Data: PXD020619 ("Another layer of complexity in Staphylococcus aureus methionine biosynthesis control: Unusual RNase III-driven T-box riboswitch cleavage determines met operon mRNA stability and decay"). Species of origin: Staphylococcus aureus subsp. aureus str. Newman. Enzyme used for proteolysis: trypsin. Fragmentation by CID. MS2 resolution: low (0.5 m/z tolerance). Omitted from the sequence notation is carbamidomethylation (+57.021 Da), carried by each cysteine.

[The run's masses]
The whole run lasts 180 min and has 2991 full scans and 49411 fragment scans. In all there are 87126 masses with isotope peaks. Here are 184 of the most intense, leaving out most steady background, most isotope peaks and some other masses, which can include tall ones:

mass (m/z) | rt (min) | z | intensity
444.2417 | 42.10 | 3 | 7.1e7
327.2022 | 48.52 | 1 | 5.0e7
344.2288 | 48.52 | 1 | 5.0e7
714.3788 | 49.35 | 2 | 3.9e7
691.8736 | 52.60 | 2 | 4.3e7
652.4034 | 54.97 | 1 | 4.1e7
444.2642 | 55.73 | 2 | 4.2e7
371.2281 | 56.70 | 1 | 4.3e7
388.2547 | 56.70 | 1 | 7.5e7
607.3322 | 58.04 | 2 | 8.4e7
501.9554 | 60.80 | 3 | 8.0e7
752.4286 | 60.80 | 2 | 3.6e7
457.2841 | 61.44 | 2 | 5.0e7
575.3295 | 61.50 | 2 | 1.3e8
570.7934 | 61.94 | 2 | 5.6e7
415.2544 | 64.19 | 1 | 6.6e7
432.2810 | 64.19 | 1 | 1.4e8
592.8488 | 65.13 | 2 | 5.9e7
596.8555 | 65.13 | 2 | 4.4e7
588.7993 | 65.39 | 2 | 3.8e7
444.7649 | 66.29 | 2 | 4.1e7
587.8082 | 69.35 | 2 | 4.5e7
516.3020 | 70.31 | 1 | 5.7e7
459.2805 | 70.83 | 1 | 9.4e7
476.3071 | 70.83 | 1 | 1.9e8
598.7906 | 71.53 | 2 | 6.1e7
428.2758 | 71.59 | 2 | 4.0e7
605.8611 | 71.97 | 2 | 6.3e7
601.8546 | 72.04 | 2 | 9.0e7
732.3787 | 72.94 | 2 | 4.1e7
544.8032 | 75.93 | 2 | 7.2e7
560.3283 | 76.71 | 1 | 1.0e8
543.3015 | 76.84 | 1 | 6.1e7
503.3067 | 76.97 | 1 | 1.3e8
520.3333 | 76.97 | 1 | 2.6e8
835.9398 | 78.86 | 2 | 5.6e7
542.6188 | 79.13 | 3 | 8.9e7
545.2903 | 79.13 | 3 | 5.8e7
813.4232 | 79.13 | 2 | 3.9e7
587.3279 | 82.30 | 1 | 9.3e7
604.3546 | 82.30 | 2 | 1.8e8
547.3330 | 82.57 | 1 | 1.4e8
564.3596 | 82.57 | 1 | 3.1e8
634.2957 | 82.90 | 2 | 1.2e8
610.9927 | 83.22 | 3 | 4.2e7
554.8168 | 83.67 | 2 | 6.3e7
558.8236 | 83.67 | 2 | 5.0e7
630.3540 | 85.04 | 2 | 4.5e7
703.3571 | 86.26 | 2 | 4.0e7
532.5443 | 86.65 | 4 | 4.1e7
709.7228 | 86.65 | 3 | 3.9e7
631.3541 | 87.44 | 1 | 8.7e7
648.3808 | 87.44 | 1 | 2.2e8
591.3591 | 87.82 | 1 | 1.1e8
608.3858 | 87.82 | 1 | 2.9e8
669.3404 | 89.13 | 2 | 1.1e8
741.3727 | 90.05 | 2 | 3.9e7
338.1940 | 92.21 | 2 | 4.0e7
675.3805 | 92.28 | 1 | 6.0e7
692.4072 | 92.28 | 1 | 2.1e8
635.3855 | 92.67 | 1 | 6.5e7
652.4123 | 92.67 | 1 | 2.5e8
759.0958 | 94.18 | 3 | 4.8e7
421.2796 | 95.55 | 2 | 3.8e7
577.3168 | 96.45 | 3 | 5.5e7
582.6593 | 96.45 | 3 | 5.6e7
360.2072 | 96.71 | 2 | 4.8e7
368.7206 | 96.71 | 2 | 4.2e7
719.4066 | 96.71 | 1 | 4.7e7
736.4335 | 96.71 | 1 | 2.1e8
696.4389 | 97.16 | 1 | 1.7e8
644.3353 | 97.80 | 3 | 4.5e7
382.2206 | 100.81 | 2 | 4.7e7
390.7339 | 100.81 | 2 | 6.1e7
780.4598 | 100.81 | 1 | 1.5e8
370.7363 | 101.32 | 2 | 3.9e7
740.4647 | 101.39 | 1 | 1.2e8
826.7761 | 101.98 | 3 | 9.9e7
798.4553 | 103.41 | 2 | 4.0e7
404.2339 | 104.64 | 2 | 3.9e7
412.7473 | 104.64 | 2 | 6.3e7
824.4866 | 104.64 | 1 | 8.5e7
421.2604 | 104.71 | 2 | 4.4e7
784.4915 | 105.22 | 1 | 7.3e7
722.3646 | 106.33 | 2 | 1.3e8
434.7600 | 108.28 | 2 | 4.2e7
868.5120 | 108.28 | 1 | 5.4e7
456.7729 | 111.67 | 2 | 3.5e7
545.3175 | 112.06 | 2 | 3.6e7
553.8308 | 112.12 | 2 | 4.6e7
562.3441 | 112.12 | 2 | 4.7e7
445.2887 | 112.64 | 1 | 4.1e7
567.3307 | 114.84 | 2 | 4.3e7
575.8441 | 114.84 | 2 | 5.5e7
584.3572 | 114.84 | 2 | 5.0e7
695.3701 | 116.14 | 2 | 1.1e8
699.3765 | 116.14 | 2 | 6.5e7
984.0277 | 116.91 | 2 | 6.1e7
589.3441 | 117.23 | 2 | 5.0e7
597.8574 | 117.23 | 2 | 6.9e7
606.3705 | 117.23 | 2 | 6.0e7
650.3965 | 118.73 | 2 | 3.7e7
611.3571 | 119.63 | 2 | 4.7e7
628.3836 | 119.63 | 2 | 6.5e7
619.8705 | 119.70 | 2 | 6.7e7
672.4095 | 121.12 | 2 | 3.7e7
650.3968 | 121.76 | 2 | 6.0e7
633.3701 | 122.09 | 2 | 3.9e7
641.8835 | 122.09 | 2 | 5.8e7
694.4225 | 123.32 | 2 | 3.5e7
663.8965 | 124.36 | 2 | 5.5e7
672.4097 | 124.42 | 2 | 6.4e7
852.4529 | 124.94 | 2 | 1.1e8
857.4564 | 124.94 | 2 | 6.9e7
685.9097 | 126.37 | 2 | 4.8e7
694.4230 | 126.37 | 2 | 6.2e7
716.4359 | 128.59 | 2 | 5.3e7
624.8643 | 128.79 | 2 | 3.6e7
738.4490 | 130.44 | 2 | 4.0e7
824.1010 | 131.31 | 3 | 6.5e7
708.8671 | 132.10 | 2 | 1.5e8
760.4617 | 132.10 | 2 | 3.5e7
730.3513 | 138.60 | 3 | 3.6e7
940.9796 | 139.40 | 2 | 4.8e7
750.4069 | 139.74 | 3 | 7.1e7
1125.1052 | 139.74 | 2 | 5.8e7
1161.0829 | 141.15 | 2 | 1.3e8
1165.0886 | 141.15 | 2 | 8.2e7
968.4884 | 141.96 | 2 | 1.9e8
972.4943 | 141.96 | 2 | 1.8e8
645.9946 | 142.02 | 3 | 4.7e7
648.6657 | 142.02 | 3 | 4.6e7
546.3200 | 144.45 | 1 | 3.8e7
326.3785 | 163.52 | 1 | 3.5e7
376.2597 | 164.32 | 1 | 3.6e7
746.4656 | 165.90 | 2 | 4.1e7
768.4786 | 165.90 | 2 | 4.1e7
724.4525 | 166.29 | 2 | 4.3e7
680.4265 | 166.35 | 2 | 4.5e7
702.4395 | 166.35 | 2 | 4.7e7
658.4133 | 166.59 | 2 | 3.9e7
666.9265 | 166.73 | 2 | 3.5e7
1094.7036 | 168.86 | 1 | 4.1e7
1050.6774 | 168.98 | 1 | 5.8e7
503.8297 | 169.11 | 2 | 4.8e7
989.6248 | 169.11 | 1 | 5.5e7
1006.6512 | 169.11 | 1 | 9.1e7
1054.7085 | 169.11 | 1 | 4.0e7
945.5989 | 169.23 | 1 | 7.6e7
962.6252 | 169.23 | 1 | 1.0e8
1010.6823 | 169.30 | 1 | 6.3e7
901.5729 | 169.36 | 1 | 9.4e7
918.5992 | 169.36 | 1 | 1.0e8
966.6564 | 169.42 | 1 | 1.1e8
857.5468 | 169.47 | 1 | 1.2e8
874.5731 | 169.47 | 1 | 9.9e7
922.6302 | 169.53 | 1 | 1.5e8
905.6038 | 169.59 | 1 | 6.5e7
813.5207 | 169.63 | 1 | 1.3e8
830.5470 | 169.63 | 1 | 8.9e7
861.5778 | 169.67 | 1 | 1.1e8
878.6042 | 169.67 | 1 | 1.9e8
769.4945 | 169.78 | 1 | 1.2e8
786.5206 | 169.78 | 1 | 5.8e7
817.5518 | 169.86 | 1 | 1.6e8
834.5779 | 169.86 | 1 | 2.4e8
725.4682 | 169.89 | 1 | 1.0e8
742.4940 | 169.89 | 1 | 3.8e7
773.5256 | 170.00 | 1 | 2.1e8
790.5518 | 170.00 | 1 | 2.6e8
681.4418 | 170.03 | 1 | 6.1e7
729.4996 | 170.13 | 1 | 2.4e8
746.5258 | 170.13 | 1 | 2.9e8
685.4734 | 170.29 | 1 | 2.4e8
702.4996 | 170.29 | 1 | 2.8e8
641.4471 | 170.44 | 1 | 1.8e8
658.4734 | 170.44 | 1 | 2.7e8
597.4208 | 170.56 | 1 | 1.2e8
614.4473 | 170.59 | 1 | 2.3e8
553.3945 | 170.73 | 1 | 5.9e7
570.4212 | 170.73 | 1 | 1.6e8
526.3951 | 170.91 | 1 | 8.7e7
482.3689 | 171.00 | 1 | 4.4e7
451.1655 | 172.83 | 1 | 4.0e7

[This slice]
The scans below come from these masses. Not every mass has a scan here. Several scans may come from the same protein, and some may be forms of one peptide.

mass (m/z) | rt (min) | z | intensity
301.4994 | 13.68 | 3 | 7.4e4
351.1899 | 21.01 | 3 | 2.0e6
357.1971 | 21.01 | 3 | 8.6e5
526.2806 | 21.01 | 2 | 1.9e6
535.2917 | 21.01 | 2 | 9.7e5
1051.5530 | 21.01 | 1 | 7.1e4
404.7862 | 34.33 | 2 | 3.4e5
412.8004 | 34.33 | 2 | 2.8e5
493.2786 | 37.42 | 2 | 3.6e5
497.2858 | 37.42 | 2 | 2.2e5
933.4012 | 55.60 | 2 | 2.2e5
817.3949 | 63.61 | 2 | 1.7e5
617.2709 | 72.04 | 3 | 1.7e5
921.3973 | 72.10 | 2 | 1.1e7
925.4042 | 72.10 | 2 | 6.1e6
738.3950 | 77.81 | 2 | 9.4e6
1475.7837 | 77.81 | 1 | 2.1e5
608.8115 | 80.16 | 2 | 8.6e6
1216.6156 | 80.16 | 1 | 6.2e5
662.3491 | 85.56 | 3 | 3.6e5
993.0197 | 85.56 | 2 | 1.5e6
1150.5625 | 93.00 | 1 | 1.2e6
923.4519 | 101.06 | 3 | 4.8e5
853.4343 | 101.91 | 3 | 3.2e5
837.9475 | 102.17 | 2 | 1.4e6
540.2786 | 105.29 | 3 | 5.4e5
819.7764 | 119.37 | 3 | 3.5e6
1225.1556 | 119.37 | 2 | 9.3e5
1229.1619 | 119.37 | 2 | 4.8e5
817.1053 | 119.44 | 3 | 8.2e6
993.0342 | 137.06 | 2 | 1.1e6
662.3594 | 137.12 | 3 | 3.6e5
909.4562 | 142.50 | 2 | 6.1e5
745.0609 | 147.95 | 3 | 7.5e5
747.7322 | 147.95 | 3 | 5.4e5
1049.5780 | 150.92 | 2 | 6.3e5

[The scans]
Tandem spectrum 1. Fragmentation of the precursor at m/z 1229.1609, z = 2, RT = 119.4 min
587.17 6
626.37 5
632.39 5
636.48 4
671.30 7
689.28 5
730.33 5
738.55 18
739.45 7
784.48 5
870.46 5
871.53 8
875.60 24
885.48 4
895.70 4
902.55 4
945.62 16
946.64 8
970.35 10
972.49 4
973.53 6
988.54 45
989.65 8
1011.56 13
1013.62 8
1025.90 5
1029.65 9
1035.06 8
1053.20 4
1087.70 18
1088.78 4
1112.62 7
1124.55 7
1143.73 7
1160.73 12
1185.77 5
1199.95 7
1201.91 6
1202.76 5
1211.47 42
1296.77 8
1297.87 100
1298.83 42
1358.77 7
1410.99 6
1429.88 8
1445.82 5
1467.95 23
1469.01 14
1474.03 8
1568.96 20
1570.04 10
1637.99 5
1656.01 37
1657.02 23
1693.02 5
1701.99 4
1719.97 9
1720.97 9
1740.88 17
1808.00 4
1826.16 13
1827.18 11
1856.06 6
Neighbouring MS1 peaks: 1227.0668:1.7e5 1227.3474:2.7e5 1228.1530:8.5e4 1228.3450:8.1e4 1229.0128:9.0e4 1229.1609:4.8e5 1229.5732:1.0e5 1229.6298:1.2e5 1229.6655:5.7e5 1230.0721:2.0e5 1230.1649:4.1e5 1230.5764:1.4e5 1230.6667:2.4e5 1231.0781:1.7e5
Peak labels: b5 at 632.39, b6-H2O at 671.30, b6 at 689.28, y8 at 738.55, y8 isotope at 739.45, b7-H2O at 784.48, b8-H2O at 871.53, y9 at 875.60, y20 2+ at 970.35, b9-H2O at 972.49, b9-NH3 at 973.53, y10 at 988.54, y10 isotope at 989.65, b10-H2O at 1029.65, y11 at 1087.70, y11 isotope at 1088.78, b11 at 1160.73, y13 at 1297.87, y13 isotope at 1298.83, y14 at 1410.99, y15 at 1467.95, y15 isotope at 1469.01, y16 at 1568.96, y16 isotope at 1570.04, y17-H2O at 1637.99, y17 at 1656.01, y17 isotope at 1657.02, b16-H2O at 1701.99, b16 at 1719.97, b16 isotope at 1720.97, y19 at 1826.16, y19 isotope at 1827.18
Candidate peptides: {"EMEEIGLSTGLPLVLHGGTGIPTK[Label:13C(6)15N(2)]": "99%"}

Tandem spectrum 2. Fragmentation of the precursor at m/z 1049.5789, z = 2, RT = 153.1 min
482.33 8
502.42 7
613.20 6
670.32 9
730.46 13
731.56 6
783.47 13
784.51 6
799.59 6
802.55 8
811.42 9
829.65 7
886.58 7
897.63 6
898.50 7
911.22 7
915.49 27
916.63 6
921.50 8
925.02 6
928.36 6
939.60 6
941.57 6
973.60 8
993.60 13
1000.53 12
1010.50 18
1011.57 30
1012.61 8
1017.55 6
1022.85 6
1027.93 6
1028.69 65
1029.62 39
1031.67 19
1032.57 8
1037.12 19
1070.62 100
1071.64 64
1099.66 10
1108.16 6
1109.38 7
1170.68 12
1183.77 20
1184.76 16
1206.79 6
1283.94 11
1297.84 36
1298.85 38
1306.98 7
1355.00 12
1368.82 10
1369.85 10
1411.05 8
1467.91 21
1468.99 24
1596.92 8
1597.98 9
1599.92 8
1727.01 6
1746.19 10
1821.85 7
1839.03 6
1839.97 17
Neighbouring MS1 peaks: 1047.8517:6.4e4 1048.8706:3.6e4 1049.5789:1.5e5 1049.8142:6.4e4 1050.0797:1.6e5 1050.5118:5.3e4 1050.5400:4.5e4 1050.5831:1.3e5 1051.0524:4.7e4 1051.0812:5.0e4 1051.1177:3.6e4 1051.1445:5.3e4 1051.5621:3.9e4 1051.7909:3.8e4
Peak labels: b5-H2O at 482.33, y4 at 502.42, b7-H2O at 670.32, y6 at 730.46, y6 isotope at 731.56, b8-H2O at 783.47, b8-H2O isotope at 784.51, y7 at 829.65, y8 at 886.58, b9-H2O at 897.63, b9-NH3 at 898.50, b9 at 915.49, b9 isotope at 916.63, y9 at 973.60, b10-H2O at 1010.50, b10-NH3 at 1011.57, b10-NH3 isotope at 1012.61, b10 at 1028.69, b10 isotope at 1029.62, y10 at 1070.62, y10 isotope at 1071.64, y11 at 1183.77, y11 isotope at 1184.76, y12 at 1297.84, b14 at 1368.82, b14 isotope at 1369.85, y13 at 1411.05, y14 at 1467.91, b16 at 1596.92, b16 isotope at 1597.98, b18-NH3 at 1821.85, b18 at 1839.03
Candidate peptides: {"TVDALMGLNLPSGVDIEIKL": "99%"}

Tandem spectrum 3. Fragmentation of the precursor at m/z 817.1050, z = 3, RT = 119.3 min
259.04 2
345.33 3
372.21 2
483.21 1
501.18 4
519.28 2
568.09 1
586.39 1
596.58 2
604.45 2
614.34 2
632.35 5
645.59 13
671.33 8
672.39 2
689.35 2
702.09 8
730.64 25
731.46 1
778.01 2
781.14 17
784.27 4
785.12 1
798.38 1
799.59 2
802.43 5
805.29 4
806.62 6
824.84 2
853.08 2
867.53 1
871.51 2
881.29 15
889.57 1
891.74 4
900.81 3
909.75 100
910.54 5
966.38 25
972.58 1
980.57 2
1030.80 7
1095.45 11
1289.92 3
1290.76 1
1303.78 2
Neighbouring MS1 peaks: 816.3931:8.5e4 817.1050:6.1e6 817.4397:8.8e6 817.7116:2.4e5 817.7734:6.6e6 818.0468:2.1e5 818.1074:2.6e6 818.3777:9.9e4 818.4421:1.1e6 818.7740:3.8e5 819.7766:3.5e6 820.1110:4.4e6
Relative to scan 1, the neutral mass is about 8.01 Da lighter. Shared peaks include that scan's b5 and b6. Shifted by that mass, divided by the ion's charge: scan 1's y13 to 1289.92, y20 2+ to 966.38.
Peak labels: y3 at 345.33, b4-H2O at 501.18, b4 at 519.28, b5 at 632.35, y13 2+ at 645.59, b6-H2O at 671.33, b6-H2O isotope at 672.39, b6 at 689.35, y14 2+ at 702.09, y15 2+ or y8 at 730.64, y16 2+ at 781.14, b7 at 802.43, y17 2+ at 824.84, y18 2+ at 881.29, y19-H2O 2+ at 900.81, y19 2+ at 909.75, y20 2+ at 966.38, y21 2+ at 1030.80, y22 2+ at 1095.45, y13 at 1289.92, y13 isotope at 1290.76
Candidate peptides: {"EMEEIGLSTGLPLVLHGGTGIPTK": "99%"}

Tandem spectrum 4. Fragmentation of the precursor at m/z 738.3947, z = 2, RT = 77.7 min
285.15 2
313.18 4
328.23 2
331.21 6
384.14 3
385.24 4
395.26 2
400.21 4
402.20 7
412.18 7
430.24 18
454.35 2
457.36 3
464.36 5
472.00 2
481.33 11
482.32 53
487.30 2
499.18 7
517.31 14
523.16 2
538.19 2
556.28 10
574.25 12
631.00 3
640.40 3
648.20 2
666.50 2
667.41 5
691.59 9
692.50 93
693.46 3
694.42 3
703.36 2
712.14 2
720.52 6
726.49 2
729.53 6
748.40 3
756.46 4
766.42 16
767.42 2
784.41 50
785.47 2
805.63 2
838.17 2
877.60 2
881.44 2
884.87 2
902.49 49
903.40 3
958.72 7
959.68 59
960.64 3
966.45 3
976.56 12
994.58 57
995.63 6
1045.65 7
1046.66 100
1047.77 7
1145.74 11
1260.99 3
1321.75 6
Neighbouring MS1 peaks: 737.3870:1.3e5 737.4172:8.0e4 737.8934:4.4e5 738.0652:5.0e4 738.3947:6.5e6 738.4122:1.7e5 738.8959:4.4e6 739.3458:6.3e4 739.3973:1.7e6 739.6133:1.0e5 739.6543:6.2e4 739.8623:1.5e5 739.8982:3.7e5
Peak labels: b4-H2O at 313.18, b4 at 331.21, y3 at 385.24, a5 at 402.20, b5-H2O at 412.18, b5 at 430.24, y4-H2O at 464.36, y4 at 482.32, b6-H2O at 499.18, b6 at 517.31, b7-H2O at 556.28, b7 at 574.25, y12 2+ at 631.00, y13 2+ at 666.50, y6 at 692.50, y6 isotope at 693.46, parent-H2O 2+ at 729.53, a9 at 756.46, b9-H2O at 766.42, b9-H2O isotope at 767.42, b9 at 784.41, b9 isotope at 785.47, b10 at 881.44, y8 at 902.49, y8 isotope at 903.40, y9 at 959.68, y9 isotope at 960.64, b11-H2O at 976.56, b11 at 994.58, b11 isotope at 995.63, y10 at 1046.66, y10 isotope at 1047.77, y11 at 1145.74, b14 at 1321.75
Candidate peptides: {"SGADVSGPIPLPTEK[Label:13C(6)15N(2)]": "99%"}

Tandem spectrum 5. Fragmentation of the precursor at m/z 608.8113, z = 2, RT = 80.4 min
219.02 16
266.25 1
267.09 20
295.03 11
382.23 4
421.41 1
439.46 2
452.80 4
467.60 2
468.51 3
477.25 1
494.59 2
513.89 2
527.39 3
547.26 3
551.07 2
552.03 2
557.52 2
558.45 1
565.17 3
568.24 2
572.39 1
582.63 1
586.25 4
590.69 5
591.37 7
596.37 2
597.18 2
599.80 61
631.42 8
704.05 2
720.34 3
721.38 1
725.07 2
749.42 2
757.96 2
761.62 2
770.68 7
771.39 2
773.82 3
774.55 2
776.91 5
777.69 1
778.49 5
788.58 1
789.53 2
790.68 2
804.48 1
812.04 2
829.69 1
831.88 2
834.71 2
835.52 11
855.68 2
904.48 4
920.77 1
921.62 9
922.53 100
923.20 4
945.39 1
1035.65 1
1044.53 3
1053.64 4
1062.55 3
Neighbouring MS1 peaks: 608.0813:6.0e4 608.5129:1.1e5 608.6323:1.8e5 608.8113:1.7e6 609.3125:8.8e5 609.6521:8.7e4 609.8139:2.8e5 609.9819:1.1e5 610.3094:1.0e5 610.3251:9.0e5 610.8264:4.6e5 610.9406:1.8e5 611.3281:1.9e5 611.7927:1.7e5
Peak labels: a2 at 267.09, b2 at 295.03, b3 at 382.23, y8-H2O 2+ at 452.80, y4 at 468.51, y9 2+ at 527.39, b5-H2O at 568.24, b5 at 586.25, parent-H2O 2+ at 599.80, y5 at 631.42, y6 at 778.49, y7 at 835.52, y8-H2O at 904.48, y8 at 922.53, b9-H2O at 1044.53, y9 at 1053.64, b9 at 1062.55
Candidate peptides: {"YMSGFYTIVK[Label:13C(6)15N(2)]": "99%"}

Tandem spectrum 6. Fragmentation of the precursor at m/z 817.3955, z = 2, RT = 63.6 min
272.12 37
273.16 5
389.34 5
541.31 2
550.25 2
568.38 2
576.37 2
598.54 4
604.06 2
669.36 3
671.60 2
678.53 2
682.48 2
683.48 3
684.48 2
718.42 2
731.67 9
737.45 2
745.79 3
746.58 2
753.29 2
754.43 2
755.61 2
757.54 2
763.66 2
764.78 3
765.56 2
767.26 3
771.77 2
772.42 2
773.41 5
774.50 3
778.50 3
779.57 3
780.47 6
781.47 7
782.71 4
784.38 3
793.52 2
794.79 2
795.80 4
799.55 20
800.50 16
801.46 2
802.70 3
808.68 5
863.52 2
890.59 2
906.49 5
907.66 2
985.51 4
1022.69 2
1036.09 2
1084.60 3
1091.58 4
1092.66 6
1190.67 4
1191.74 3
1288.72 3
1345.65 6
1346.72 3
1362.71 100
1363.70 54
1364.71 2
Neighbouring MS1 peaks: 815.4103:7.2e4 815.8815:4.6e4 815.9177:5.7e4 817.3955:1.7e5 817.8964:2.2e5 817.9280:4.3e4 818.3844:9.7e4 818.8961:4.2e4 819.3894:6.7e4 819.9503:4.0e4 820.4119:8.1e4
Peak labels: no ion series assigned
Candidate peptides: no reliable match

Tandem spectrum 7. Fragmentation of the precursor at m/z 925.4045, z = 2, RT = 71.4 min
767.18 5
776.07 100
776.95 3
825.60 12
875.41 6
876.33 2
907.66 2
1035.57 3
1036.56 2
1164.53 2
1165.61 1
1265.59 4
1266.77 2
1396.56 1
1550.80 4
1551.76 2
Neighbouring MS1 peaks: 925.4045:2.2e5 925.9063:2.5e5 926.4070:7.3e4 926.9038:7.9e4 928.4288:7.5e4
Peak labels: y13 2+ at 776.07, y14 2+ at 825.60, y7 at 875.41, y7 isotope at 876.33, y8 at 1035.57, y8 isotope at 1036.56, y9 at 1164.53, y9 isotope at 1165.61, y10 at 1265.59, y10 isotope at 1266.77, y13 at 1550.80, y13 isotope at 1551.76
Candidate peptides: {"ISVPGMTECPNCGEYK[Label:13C(6)15N(2)]": "90%"}

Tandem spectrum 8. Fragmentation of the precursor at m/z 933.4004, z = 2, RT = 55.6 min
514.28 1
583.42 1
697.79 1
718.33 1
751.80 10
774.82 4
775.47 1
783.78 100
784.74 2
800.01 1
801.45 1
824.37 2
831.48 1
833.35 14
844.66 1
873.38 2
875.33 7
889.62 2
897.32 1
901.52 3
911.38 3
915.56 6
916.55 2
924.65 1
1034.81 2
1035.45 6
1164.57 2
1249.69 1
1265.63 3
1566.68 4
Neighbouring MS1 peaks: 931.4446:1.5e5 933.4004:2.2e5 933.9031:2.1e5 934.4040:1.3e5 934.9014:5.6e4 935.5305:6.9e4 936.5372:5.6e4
Against scan 7, this peptide measures about 15.99 Da heavier. Shared peaks include scan 7's y7, y8 and y10. Shifted by that mass, divided by the ion's charge: scan 7's y13 to 1566.68, y13 2+ to 783.78, y14 2+ to 833.35.
Peak labels: y13 2+ at 783.78, b8 at 831.48, y14 2+ at 833.35, y7 at 875.33, y8 at 1035.45, y10 at 1265.63, y13 at 1566.68
Candidate peptides: {"ISVPGM[Oxidation]TECPNCGEYK[Label:13C(6)15N(2)]": "85%", "ISVP[Oxidation]GMTECPNCGEYK[Label:13C(6)15N(2)]": "5%"}

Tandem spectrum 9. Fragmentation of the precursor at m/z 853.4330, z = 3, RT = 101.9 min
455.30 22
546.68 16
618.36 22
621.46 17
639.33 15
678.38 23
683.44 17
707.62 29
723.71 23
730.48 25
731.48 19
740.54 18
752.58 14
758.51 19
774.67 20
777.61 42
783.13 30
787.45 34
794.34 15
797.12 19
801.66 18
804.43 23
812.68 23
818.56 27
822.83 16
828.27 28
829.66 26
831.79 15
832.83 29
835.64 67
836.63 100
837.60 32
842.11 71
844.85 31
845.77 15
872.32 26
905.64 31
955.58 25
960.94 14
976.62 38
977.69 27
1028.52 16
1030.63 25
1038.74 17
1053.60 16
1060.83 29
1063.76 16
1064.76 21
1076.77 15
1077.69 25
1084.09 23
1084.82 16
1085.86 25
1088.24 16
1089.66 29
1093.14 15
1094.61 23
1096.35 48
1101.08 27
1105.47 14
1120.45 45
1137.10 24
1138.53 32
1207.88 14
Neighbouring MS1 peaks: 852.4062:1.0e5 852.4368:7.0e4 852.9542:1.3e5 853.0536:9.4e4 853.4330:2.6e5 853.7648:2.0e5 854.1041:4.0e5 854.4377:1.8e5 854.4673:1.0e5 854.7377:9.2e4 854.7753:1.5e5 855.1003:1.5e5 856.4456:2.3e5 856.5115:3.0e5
Peak labels: no ion series assigned
Candidate peptides: unassigned

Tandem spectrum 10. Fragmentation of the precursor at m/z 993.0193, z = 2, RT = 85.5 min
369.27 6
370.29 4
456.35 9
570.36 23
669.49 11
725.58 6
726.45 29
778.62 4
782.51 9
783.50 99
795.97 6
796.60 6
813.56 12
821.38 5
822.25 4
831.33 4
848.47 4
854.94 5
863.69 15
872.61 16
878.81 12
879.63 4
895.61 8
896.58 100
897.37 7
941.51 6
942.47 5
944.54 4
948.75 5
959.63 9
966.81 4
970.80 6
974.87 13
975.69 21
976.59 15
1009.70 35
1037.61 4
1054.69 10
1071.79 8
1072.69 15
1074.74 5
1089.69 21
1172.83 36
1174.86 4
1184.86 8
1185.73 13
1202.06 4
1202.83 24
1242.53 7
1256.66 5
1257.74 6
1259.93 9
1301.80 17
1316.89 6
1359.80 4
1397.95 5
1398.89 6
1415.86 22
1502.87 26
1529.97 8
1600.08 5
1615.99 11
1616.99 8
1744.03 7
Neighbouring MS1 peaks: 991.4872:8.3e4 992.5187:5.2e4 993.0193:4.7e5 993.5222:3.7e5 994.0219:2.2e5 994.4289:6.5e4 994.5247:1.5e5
Peak labels: y3 at 369.27, b3 at 370.29, y4 at 456.35, y5 or b5 at 570.36, y6 at 669.49, y7 at 726.45, y8 at 783.50, b7-NH3 at 796.60, b7 at 813.56, y16-H2O 2+ at 863.69, y16 2+ at 872.61, y9 at 896.58, b8-NH3 at 959.63, b8 at 976.59, y10 at 1009.70, b9-H2O at 1071.79, b9-NH3 at 1072.69, b9 at 1089.69, y11 at 1172.83, a10 at 1174.86, b10-H2O at 1184.86, b10-NH3 at 1185.73, b10 at 1202.83, b11 at 1259.93, y12 at 1301.80, b12 at 1316.89, y13 or b13 at 1415.86, y14 at 1502.87, b14 at 1529.97, y15 at 1615.99, b15 at 1616.99, y16 at 1744.03
Candidate peptides: {"LQQLSNEYILGGVNSPSR[Label:13C(6)15N(4)]": "99%"}

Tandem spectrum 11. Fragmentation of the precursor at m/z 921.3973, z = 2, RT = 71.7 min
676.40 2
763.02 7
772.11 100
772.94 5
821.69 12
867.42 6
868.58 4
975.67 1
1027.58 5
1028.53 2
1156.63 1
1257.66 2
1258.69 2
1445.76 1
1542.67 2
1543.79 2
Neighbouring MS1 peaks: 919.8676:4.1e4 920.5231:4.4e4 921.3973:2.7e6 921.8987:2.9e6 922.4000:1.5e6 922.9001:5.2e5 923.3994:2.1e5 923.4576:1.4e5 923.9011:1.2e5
Relative to scan 7, this peptide measures about 8.01 Da lighter. Shifted by that mass, divided by the ion's charge: scan 7's y7 to 867.42, y8 to 1027.58, y13 to 1542.67, y13 2+ to 772.11, y14 2+ to 821.69.
Peak labels: y13-H2O 2+ at 763.02, y13 2+ at 772.11, y14 2+ at 821.69, y7 at 867.42, y7 isotope at 868.58, b9 at 975.67, y8 at 1027.58, y8 isotope at 1028.53, y13 at 1542.67, y13 isotope at 1543.79
Candidate peptides: {"ISVPGMTECPNCGEYK": "90%"}

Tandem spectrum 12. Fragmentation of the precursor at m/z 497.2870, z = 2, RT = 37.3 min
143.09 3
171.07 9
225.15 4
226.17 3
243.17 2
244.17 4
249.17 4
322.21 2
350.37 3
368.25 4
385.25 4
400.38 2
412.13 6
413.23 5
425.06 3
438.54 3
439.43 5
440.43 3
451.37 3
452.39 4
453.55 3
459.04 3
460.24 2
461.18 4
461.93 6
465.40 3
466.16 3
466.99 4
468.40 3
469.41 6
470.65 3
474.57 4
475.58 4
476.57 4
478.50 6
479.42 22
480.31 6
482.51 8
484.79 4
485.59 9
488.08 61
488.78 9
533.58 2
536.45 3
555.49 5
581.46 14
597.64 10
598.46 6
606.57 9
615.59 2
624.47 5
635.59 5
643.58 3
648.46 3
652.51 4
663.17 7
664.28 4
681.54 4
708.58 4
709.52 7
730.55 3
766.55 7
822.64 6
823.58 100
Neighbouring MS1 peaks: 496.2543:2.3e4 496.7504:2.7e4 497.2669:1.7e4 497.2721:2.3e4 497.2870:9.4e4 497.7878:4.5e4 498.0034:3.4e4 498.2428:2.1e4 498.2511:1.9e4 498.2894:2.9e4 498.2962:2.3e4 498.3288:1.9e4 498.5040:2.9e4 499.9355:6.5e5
Peak labels: b2 at 171.07, y3-NH3 at 368.25, parent-H2O 2+ at 488.08, y5 at 581.46, y6 at 652.51, b9 at 708.58, y7 at 709.52, y8 at 766.55, y9 at 823.58
Candidate peptides: {"AVGGGAPVVMK[Label:13C(6)15N(2)]": "99%"}

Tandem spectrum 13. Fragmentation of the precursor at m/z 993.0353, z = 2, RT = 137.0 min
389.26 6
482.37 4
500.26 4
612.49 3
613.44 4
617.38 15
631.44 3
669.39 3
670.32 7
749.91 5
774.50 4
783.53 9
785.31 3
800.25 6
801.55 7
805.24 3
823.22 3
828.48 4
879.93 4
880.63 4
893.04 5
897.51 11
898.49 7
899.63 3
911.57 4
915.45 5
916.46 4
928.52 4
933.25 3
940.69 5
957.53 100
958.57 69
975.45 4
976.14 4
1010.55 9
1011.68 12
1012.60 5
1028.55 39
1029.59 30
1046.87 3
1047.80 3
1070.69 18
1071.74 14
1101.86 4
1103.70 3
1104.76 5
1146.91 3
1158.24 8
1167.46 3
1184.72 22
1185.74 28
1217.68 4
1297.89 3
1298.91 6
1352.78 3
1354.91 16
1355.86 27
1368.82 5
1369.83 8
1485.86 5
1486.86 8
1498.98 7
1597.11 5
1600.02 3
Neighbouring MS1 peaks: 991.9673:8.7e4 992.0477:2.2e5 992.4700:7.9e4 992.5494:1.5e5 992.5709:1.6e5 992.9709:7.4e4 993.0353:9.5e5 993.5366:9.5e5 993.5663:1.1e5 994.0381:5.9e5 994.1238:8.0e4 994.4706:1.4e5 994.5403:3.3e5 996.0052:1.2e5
Compared with scan 2, the neutral mass is about 113.09 Da lighter. Recurring here: that scan's b9, b10 and b14. Shifted by that mass: scan 2's y4 to 389.26 (y3 here), y6 to 617.38 (y5 here), y10 to 957.53 (y9 here), y11 to 1070.69 (y10 here), y12 to 1184.72 (y11 here).
Peak labels: y3 at 389.26, b5-H2O at 482.37, b5 at 500.26, b6-H2O at 613.44, y5 at 617.38, b6 at 631.44, b7-H2O at 670.32, b8-H2O at 783.53, b8 at 801.55, y17 2+ at 893.04, b9-H2O at 897.51, b9 at 915.45, y9 at 957.53, y9 isotope at 958.57, b10-H2O at 1010.55, b10-NH3 at 1011.68, b10-NH3 isotope at 1012.60, b10 at 1028.55, b10 isotope at 1029.59, y10 at 1070.69, y10 isotope at 1071.74, y11 at 1184.72, y12 at 1297.89, y13 at 1354.91, b14 at 1368.82, y14 at 1485.86
Candidate peptides: {"TVDALMGLNLPSGVDIEIK": "99%"}

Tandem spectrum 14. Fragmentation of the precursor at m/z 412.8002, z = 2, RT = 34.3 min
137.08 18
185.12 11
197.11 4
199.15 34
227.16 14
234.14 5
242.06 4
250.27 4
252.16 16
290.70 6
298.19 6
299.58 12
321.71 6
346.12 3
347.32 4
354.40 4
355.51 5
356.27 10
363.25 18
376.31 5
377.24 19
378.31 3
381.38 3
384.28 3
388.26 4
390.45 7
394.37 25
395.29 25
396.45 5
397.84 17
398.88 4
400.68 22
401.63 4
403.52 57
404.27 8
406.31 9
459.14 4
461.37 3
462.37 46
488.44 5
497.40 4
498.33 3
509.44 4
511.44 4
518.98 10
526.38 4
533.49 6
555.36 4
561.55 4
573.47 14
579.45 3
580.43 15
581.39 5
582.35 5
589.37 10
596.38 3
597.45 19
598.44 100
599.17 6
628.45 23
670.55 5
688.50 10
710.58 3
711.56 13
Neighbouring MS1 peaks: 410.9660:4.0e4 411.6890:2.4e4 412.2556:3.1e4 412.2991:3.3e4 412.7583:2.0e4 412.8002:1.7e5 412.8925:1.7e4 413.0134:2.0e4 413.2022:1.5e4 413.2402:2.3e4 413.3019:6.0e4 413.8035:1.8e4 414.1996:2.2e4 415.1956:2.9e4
Peak labels: y1-H2O at 137.08, a2 at 199.15, b2 at 227.16, y2-H2O at 234.14, y2 at 252.16, y6 2+ at 356.27, b3 at 363.25, parent-H2O 2+ at 403.52, y4 at 462.37, b5-H2O at 555.36, b5 at 573.47, y5-H2O at 580.43, y5 at 598.44, b6 at 670.55, y6 at 711.56
Candidate peptides: {"LIK[Label:13C(6)15N(2)]LPPK[Label:13C(6)15N(2)]": "50%", "LK[Label:13C(6)15N(2)]ILPPK[Label:13C(6)15N(2)]": "25%", "anything else": "25%"}

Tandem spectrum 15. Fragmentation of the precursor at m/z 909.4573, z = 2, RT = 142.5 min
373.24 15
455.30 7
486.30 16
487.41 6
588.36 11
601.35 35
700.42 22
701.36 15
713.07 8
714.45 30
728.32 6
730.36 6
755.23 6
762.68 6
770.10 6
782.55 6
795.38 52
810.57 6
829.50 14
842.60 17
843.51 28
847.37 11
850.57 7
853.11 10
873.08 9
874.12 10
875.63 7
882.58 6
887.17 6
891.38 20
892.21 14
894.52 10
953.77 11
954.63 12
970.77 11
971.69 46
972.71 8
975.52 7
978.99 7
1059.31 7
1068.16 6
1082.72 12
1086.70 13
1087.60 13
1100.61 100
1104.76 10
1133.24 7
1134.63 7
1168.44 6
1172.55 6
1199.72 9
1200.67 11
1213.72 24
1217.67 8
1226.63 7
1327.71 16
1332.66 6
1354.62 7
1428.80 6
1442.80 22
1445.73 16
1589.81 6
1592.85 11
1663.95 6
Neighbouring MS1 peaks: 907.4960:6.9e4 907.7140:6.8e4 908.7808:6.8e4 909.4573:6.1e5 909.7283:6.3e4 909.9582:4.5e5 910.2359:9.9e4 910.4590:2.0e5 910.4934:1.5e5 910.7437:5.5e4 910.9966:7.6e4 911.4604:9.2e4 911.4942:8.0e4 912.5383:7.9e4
Peak labels: y3 at 373.24, y4 at 486.30, y4 isotope at 487.41, b5-NH3 at 588.36, y5 at 601.35, b6-H2O at 700.42, y12-H2O 2+ at 713.07, y6 at 714.45, y13 2+ at 795.38, y7 at 843.51, b7 at 847.37, y8 at 971.69, y8 isotope at 972.71, b8 at 975.52, y9 at 1100.61, y10 at 1213.72, b10 at 1217.67, y11 at 1327.71, b11 at 1332.66, b12-NH3 at 1428.80, y12 at 1442.80, b12 at 1445.73, y13 at 1589.81, b13 at 1592.85, b14 at 1663.95
Candidate peptides: {"EVFDNLEQEIDLFAK[Label:13C(6)15N(2)]": "99%"}

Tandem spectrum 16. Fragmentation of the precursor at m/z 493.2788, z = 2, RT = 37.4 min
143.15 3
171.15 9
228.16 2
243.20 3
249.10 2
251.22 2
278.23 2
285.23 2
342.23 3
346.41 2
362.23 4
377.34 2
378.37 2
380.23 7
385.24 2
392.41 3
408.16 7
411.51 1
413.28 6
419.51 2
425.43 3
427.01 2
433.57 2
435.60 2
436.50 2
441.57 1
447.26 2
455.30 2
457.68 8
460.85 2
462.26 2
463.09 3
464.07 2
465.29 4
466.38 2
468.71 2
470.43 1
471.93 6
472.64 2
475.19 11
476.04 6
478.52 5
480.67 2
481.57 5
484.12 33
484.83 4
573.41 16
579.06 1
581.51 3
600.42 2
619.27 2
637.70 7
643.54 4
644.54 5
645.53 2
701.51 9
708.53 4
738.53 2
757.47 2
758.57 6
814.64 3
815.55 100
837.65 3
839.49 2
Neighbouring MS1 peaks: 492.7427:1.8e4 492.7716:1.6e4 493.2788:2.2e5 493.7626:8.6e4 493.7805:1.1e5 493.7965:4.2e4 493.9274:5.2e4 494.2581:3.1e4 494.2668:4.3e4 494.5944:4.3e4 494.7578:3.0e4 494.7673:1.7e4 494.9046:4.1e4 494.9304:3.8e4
Compared with scan 12, this peptide measures about 8.02 Da lighter. Shared peaks include scan 12's b2 and b9. Shifted by that mass: that scan's y5 to 573.41, y6 to 644.54, y7 to 701.51, y8 to 758.57, y9 to 815.55.
Peak labels: a2 at 143.15, b2 at 171.15, b3 at 228.16, y2 at 278.23, b4 at 285.23, b5 at 342.23, y3 at 377.34, b6 at 413.28, parent-H2O 2+ at 484.12, y5 at 573.41, y6 at 644.54, y6 isotope at 645.53, y7 at 701.51, b9 at 708.53, y8 at 758.57, y9 at 815.55, b10 at 839.49
Candidate peptides: {"AVGGGAPVVMK": "99%"}

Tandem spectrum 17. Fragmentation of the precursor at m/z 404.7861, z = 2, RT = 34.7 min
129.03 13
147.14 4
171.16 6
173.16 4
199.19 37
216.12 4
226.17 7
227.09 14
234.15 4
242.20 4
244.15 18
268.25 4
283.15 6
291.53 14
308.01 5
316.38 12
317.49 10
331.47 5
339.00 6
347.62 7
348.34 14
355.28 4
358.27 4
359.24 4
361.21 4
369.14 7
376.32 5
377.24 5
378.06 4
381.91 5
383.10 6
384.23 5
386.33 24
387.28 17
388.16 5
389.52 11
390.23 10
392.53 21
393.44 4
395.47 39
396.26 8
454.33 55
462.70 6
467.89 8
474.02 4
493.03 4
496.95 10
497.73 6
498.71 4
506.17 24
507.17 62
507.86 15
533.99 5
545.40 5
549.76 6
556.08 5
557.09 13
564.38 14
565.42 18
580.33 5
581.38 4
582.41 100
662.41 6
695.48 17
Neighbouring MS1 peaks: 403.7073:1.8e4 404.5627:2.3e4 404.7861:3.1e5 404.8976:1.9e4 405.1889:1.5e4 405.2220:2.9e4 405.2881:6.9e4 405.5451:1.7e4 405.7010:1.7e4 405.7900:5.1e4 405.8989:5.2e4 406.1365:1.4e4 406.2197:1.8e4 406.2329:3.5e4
Peak labels: y1-H2O at 129.03, y1 at 147.14, y2-H2O at 226.17, y2-NH3 at 227.09, b2 at 242.20, y2 at 244.15, y6 2+ at 348.34, b3 at 355.28, parent-H2O 2+ at 395.47, y4 at 454.33, b5 at 565.42, b6 at 662.41, y6 at 695.48
Candidate peptides: {"LKILPPK": "85%", "LIKLPPK": "10%"}

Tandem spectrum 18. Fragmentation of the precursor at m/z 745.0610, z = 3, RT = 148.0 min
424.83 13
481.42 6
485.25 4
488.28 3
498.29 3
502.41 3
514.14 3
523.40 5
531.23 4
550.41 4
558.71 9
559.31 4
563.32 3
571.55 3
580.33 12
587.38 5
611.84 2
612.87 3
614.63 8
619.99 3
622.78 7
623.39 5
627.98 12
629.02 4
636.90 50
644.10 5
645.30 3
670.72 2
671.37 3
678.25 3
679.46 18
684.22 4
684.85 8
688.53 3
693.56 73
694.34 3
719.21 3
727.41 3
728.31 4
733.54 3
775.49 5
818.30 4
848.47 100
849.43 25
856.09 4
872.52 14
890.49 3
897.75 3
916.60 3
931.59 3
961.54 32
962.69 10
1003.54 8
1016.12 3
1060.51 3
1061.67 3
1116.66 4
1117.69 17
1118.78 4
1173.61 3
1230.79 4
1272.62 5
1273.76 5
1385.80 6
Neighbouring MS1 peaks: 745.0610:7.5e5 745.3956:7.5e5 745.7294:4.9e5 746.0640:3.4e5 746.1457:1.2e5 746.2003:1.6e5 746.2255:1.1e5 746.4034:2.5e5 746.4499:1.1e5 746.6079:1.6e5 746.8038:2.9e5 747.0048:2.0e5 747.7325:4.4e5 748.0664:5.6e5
Peak labels: y8 2+ at 424.83, y5 at 523.40, b10 2+ at 558.71, b11 2+ at 587.38, b12-H2O 2+ at 627.98, b12 2+ at 636.90, b13 2+ at 693.56, b7 at 775.49, y8 at 848.47, y8 isotope at 849.43, b8-H2O at 872.52, b8 at 890.49, y9 at 961.54, y9 isotope at 962.69, b9 at 1003.54, b10 at 1116.66, y11 at 1117.69, y11 isotope at 1118.78, b11 at 1173.61, y12 at 1230.79, b12 at 1272.62, b12 isotope at 1273.76, b13 at 1385.80
Candidate peptides: {"FHYGAAQDLLGVIPDLTAFGK": "90%"}

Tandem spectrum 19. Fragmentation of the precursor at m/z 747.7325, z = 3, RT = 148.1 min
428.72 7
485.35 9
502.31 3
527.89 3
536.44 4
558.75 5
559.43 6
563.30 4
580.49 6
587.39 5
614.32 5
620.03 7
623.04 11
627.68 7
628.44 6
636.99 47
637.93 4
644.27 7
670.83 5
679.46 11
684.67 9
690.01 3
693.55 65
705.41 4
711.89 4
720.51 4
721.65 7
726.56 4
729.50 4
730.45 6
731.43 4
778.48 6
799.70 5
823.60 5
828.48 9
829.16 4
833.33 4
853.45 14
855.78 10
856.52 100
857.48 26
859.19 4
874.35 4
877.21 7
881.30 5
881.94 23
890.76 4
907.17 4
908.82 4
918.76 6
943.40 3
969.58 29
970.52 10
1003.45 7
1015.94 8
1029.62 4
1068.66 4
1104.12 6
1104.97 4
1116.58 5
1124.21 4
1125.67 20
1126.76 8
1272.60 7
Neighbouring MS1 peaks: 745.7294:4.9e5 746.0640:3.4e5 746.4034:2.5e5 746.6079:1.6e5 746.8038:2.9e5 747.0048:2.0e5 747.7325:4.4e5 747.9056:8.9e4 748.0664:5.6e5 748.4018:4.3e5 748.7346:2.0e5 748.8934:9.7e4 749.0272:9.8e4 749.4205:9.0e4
Compared with scan 18, the neutral mass is about 8.01 Da heavier. Recurring here: scan 18's b9, b10, b10 2+, b11 2+, b12, b12 2+ and b13 2+. Moved by the same mass: scan 18's y8 to 856.52, y9 to 969.58, y11 to 1125.67.
Peak labels: y9 2+ at 485.35, b10 2+ at 558.75, y11 2+ at 563.30, b11 2+ at 587.39, y12 2+ at 620.03, b12 2+ at 636.99, b13-H2O 2+ or b13-NH3 2+ at 684.67, b13 2+ at 693.55, b16 2+ at 855.78, y8 at 856.52, y8 isotope at 857.48, y9 at 969.58, y9 isotope at 970.52, b9 at 1003.45, b19 2+ at 1015.94, y10 at 1068.66, b10 at 1116.58, y11 at 1125.67, y11 isotope at 1126.76, b12 at 1272.60
Candidate peptides: {"FHYGAAQDLLGVIPDLTAFGK[Label:13C(6)15N(2)]": "99%"}

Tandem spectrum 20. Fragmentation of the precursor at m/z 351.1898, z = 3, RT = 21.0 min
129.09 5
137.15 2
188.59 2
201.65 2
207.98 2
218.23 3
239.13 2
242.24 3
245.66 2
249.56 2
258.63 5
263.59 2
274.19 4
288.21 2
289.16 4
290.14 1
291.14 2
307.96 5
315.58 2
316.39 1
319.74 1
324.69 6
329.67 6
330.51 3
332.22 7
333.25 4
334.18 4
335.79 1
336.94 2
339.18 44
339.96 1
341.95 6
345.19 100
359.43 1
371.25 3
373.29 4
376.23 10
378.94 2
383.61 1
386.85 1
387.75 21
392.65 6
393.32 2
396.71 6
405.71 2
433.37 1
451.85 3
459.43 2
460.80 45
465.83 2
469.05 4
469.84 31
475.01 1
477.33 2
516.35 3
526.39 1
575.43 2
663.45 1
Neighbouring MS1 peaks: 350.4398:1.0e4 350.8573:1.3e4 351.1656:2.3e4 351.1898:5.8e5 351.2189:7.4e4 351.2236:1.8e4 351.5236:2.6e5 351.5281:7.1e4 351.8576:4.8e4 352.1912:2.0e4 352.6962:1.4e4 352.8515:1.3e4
Peak labels: y4 2+ at 239.13, b2 at 242.24, y2 at 289.16, b6 2+ at 339.18, parent-H2O 3+ at 345.19, b3 at 371.25, y3 at 376.23, y8-H2O 2+ at 460.80, y8 2+ at 469.84, y4 at 477.33
Candidate peptides: {"IKEFGTSNR": "99%"}

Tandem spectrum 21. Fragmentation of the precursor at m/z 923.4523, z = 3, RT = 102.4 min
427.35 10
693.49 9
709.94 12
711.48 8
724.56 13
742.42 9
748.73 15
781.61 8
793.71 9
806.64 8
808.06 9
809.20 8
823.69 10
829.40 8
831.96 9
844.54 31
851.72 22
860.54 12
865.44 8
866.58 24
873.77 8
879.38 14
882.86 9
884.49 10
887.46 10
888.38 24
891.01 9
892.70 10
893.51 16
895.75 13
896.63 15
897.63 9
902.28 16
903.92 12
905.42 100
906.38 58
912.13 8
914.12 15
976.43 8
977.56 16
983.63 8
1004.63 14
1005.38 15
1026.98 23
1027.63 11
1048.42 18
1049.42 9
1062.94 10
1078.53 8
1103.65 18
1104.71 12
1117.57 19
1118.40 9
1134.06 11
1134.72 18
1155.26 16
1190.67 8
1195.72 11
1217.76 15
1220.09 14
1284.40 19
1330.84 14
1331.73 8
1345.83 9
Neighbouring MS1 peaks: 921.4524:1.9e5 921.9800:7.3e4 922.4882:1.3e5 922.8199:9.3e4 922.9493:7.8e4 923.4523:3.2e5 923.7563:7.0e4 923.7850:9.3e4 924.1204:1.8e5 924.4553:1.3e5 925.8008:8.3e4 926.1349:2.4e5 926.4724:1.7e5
Peak labels: no ion series assigned
Candidate peptides: no confident match

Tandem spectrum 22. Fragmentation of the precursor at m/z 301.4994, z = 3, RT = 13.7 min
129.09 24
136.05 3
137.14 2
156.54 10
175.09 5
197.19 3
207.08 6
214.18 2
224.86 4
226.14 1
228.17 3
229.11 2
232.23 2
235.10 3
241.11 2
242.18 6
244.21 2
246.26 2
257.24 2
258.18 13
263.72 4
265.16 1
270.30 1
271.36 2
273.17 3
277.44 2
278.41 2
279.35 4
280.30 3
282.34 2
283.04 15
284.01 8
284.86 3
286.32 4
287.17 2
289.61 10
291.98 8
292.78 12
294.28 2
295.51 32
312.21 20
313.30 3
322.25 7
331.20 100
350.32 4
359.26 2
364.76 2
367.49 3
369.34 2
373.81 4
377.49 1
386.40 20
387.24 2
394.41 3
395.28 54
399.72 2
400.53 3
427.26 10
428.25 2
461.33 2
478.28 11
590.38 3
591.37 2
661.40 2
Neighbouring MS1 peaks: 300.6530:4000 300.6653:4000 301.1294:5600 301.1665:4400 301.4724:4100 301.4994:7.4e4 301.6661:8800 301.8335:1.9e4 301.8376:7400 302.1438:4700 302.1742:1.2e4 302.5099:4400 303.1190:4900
Peak labels: imm(Y) at 136.05, y2 2+ at 156.54, y1 at 175.09, b2 at 242.18, y2 at 312.21, y5 2+ at 331.20, b6 2+ at 364.76, y6-H2O 2+ at 386.40, y6 2+ at 395.28, y3 at 427.26, y3 isotope at 428.25, y4 at 590.38, y5 at 661.40
Candidate peptides: {"LKAYDHR": "99%"}

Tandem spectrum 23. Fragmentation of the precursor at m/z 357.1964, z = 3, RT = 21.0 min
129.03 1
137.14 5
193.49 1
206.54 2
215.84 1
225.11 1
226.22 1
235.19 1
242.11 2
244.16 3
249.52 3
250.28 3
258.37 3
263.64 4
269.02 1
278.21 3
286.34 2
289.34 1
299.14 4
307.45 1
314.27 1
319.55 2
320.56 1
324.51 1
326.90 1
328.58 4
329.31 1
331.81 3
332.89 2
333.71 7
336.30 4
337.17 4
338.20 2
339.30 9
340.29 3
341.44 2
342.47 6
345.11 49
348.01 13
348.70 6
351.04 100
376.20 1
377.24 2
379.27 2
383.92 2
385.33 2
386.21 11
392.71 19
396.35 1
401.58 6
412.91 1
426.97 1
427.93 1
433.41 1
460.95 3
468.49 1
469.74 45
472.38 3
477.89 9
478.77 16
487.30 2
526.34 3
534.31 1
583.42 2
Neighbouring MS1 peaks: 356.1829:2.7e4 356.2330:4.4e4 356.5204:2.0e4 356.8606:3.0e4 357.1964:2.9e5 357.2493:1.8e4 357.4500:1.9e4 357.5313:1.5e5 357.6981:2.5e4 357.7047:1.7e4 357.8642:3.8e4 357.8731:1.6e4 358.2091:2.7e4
Peak labels: y4 2+ at 244.16, b2 at 250.28, y2 at 299.14, y3 at 386.21, y8-H2O 2+ at 469.74, y8 2+ at 478.77, y4 at 487.30, b4 at 526.34, b5 at 583.42
Candidate peptides: {"IK[Label:13C(6)15N(2)]EFGTSNR[Label:13C(6)15N(4)]": "98%"}

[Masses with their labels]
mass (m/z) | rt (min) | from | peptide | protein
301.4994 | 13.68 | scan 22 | LKAYDHR | rpsJ
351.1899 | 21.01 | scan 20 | IKEFGTSNR | fba
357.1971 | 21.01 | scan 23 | IK[Label:13C(6)15N(2)]EFGTSNR[Label:13C(6)15N(4)] | fba
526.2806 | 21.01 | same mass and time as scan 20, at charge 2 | IKEFGTSNR | fba
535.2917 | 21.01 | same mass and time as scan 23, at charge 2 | IK[Label:13C(6)15N(2)]EFGTSNR[Label:13C(6)15N(4)] | fba
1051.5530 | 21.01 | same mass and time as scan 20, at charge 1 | IKEFGTSNR | fba
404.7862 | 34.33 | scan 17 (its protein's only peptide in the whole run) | LKILPPK | RNA-metabolising metallo-beta-lactamase (A0A4P7P589) (rests on one peptide)
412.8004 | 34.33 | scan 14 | LIK[Label:13C(6)15N(2)]LPPK[Label:13C(6)15N(2)] (uncertain) | -
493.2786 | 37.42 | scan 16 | AVGGGAPVVMK | hemL2
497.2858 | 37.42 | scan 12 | AVGGGAPVVMK[Label:13C(6)15N(2)] | hemL2
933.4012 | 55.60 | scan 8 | ISVPGM[Oxidation]TECPNCGEYK[Label:13C(6)15N(2)] (site uncertain) | rpmF
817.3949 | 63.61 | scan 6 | unassigned | -
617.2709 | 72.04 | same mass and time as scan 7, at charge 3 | ISVPGMTECPNCGEYK[Label:13C(6)15N(2)] | rpmF
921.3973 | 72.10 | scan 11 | ISVPGMTECPNCGEYK | rpmF
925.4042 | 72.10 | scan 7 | ISVPGMTECPNCGEYK[Label:13C(6)15N(2)] | rpmF
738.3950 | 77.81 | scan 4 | SGADVSGPIPLPTEK[Label:13C(6)15N(2)] | rpsJ
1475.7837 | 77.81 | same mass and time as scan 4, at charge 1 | SGADVSGPIPLPTEK[Label:13C(6)15N(2)] | rpsJ
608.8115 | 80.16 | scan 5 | YMSGFYTIVK[Label:13C(6)15N(2)] | fba
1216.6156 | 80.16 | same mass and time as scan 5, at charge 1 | YMSGFYTIVK[Label:13C(6)15N(2)] | fba
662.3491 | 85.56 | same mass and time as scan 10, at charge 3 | LQQLSNEYILGGVNSPSR[Label:13C(6)15N(4)] | hemL2
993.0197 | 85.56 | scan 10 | LQQLSNEYILGGVNSPSR[Label:13C(6)15N(4)] | hemL2
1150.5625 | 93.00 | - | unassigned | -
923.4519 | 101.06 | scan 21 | unassigned | -
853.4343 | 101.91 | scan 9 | unassigned | -
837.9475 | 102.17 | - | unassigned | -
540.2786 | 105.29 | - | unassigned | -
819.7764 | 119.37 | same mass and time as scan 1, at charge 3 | EMEEIGLSTGLPLVLHGGTGIPTK[Label:13C(6)15N(2)] | fba
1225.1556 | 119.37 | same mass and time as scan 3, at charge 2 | EMEEIGLSTGLPLVLHGGTGIPTK | fba
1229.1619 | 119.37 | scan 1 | EMEEIGLSTGLPLVLHGGTGIPTK[Label:13C(6)15N(2)] | fba
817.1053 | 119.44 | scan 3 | EMEEIGLSTGLPLVLHGGTGIPTK | fba
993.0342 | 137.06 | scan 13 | TVDALMGLNLPSGVDIEIK | rpsJ
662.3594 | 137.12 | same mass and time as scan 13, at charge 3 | TVDALMGLNLPSGVDIEIK | rpsJ
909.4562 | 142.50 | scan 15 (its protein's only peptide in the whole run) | EVFDNLEQEIDLFAK[Label:13C(6)15N(2)] | YpoC-like domain-containing protein (A0A0H3K8K3) (rests on one peptide)
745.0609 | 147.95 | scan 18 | FHYGAAQDLLGVIPDLTAFGK | hemL2
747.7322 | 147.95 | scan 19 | FHYGAAQDLLGVIPDLTAFGK[Label:13C(6)15N(2)] | hemL2
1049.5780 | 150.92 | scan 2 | TVDALMGLNLPSGVDIEIKL | rpsJ

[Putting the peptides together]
- Scans 1, 3, 5, 20 and 23: 3 peptides of Fructose-bisphosphate aldolase (fba, P67477). These scans cover residues 56-65, 194-217 and 276-284 of its 286 residues.
- Scans 2, 4, 13 and 22: 4 peptides of Small ribosomal subunit protein uS10 (rpsJ, A6QJ93). These scans cover residues 10-16, 32-46 and 83-102 of its 102 residues.
- Scans 10, 12, 16, 18 and 19: 3 peptides of Glutamate-1-semialdehyde 2,1-aminomutase 2 (hemL2, A6QI46). These scans cover residues 9-26, 30-40 and 248-268 of its 429 residues.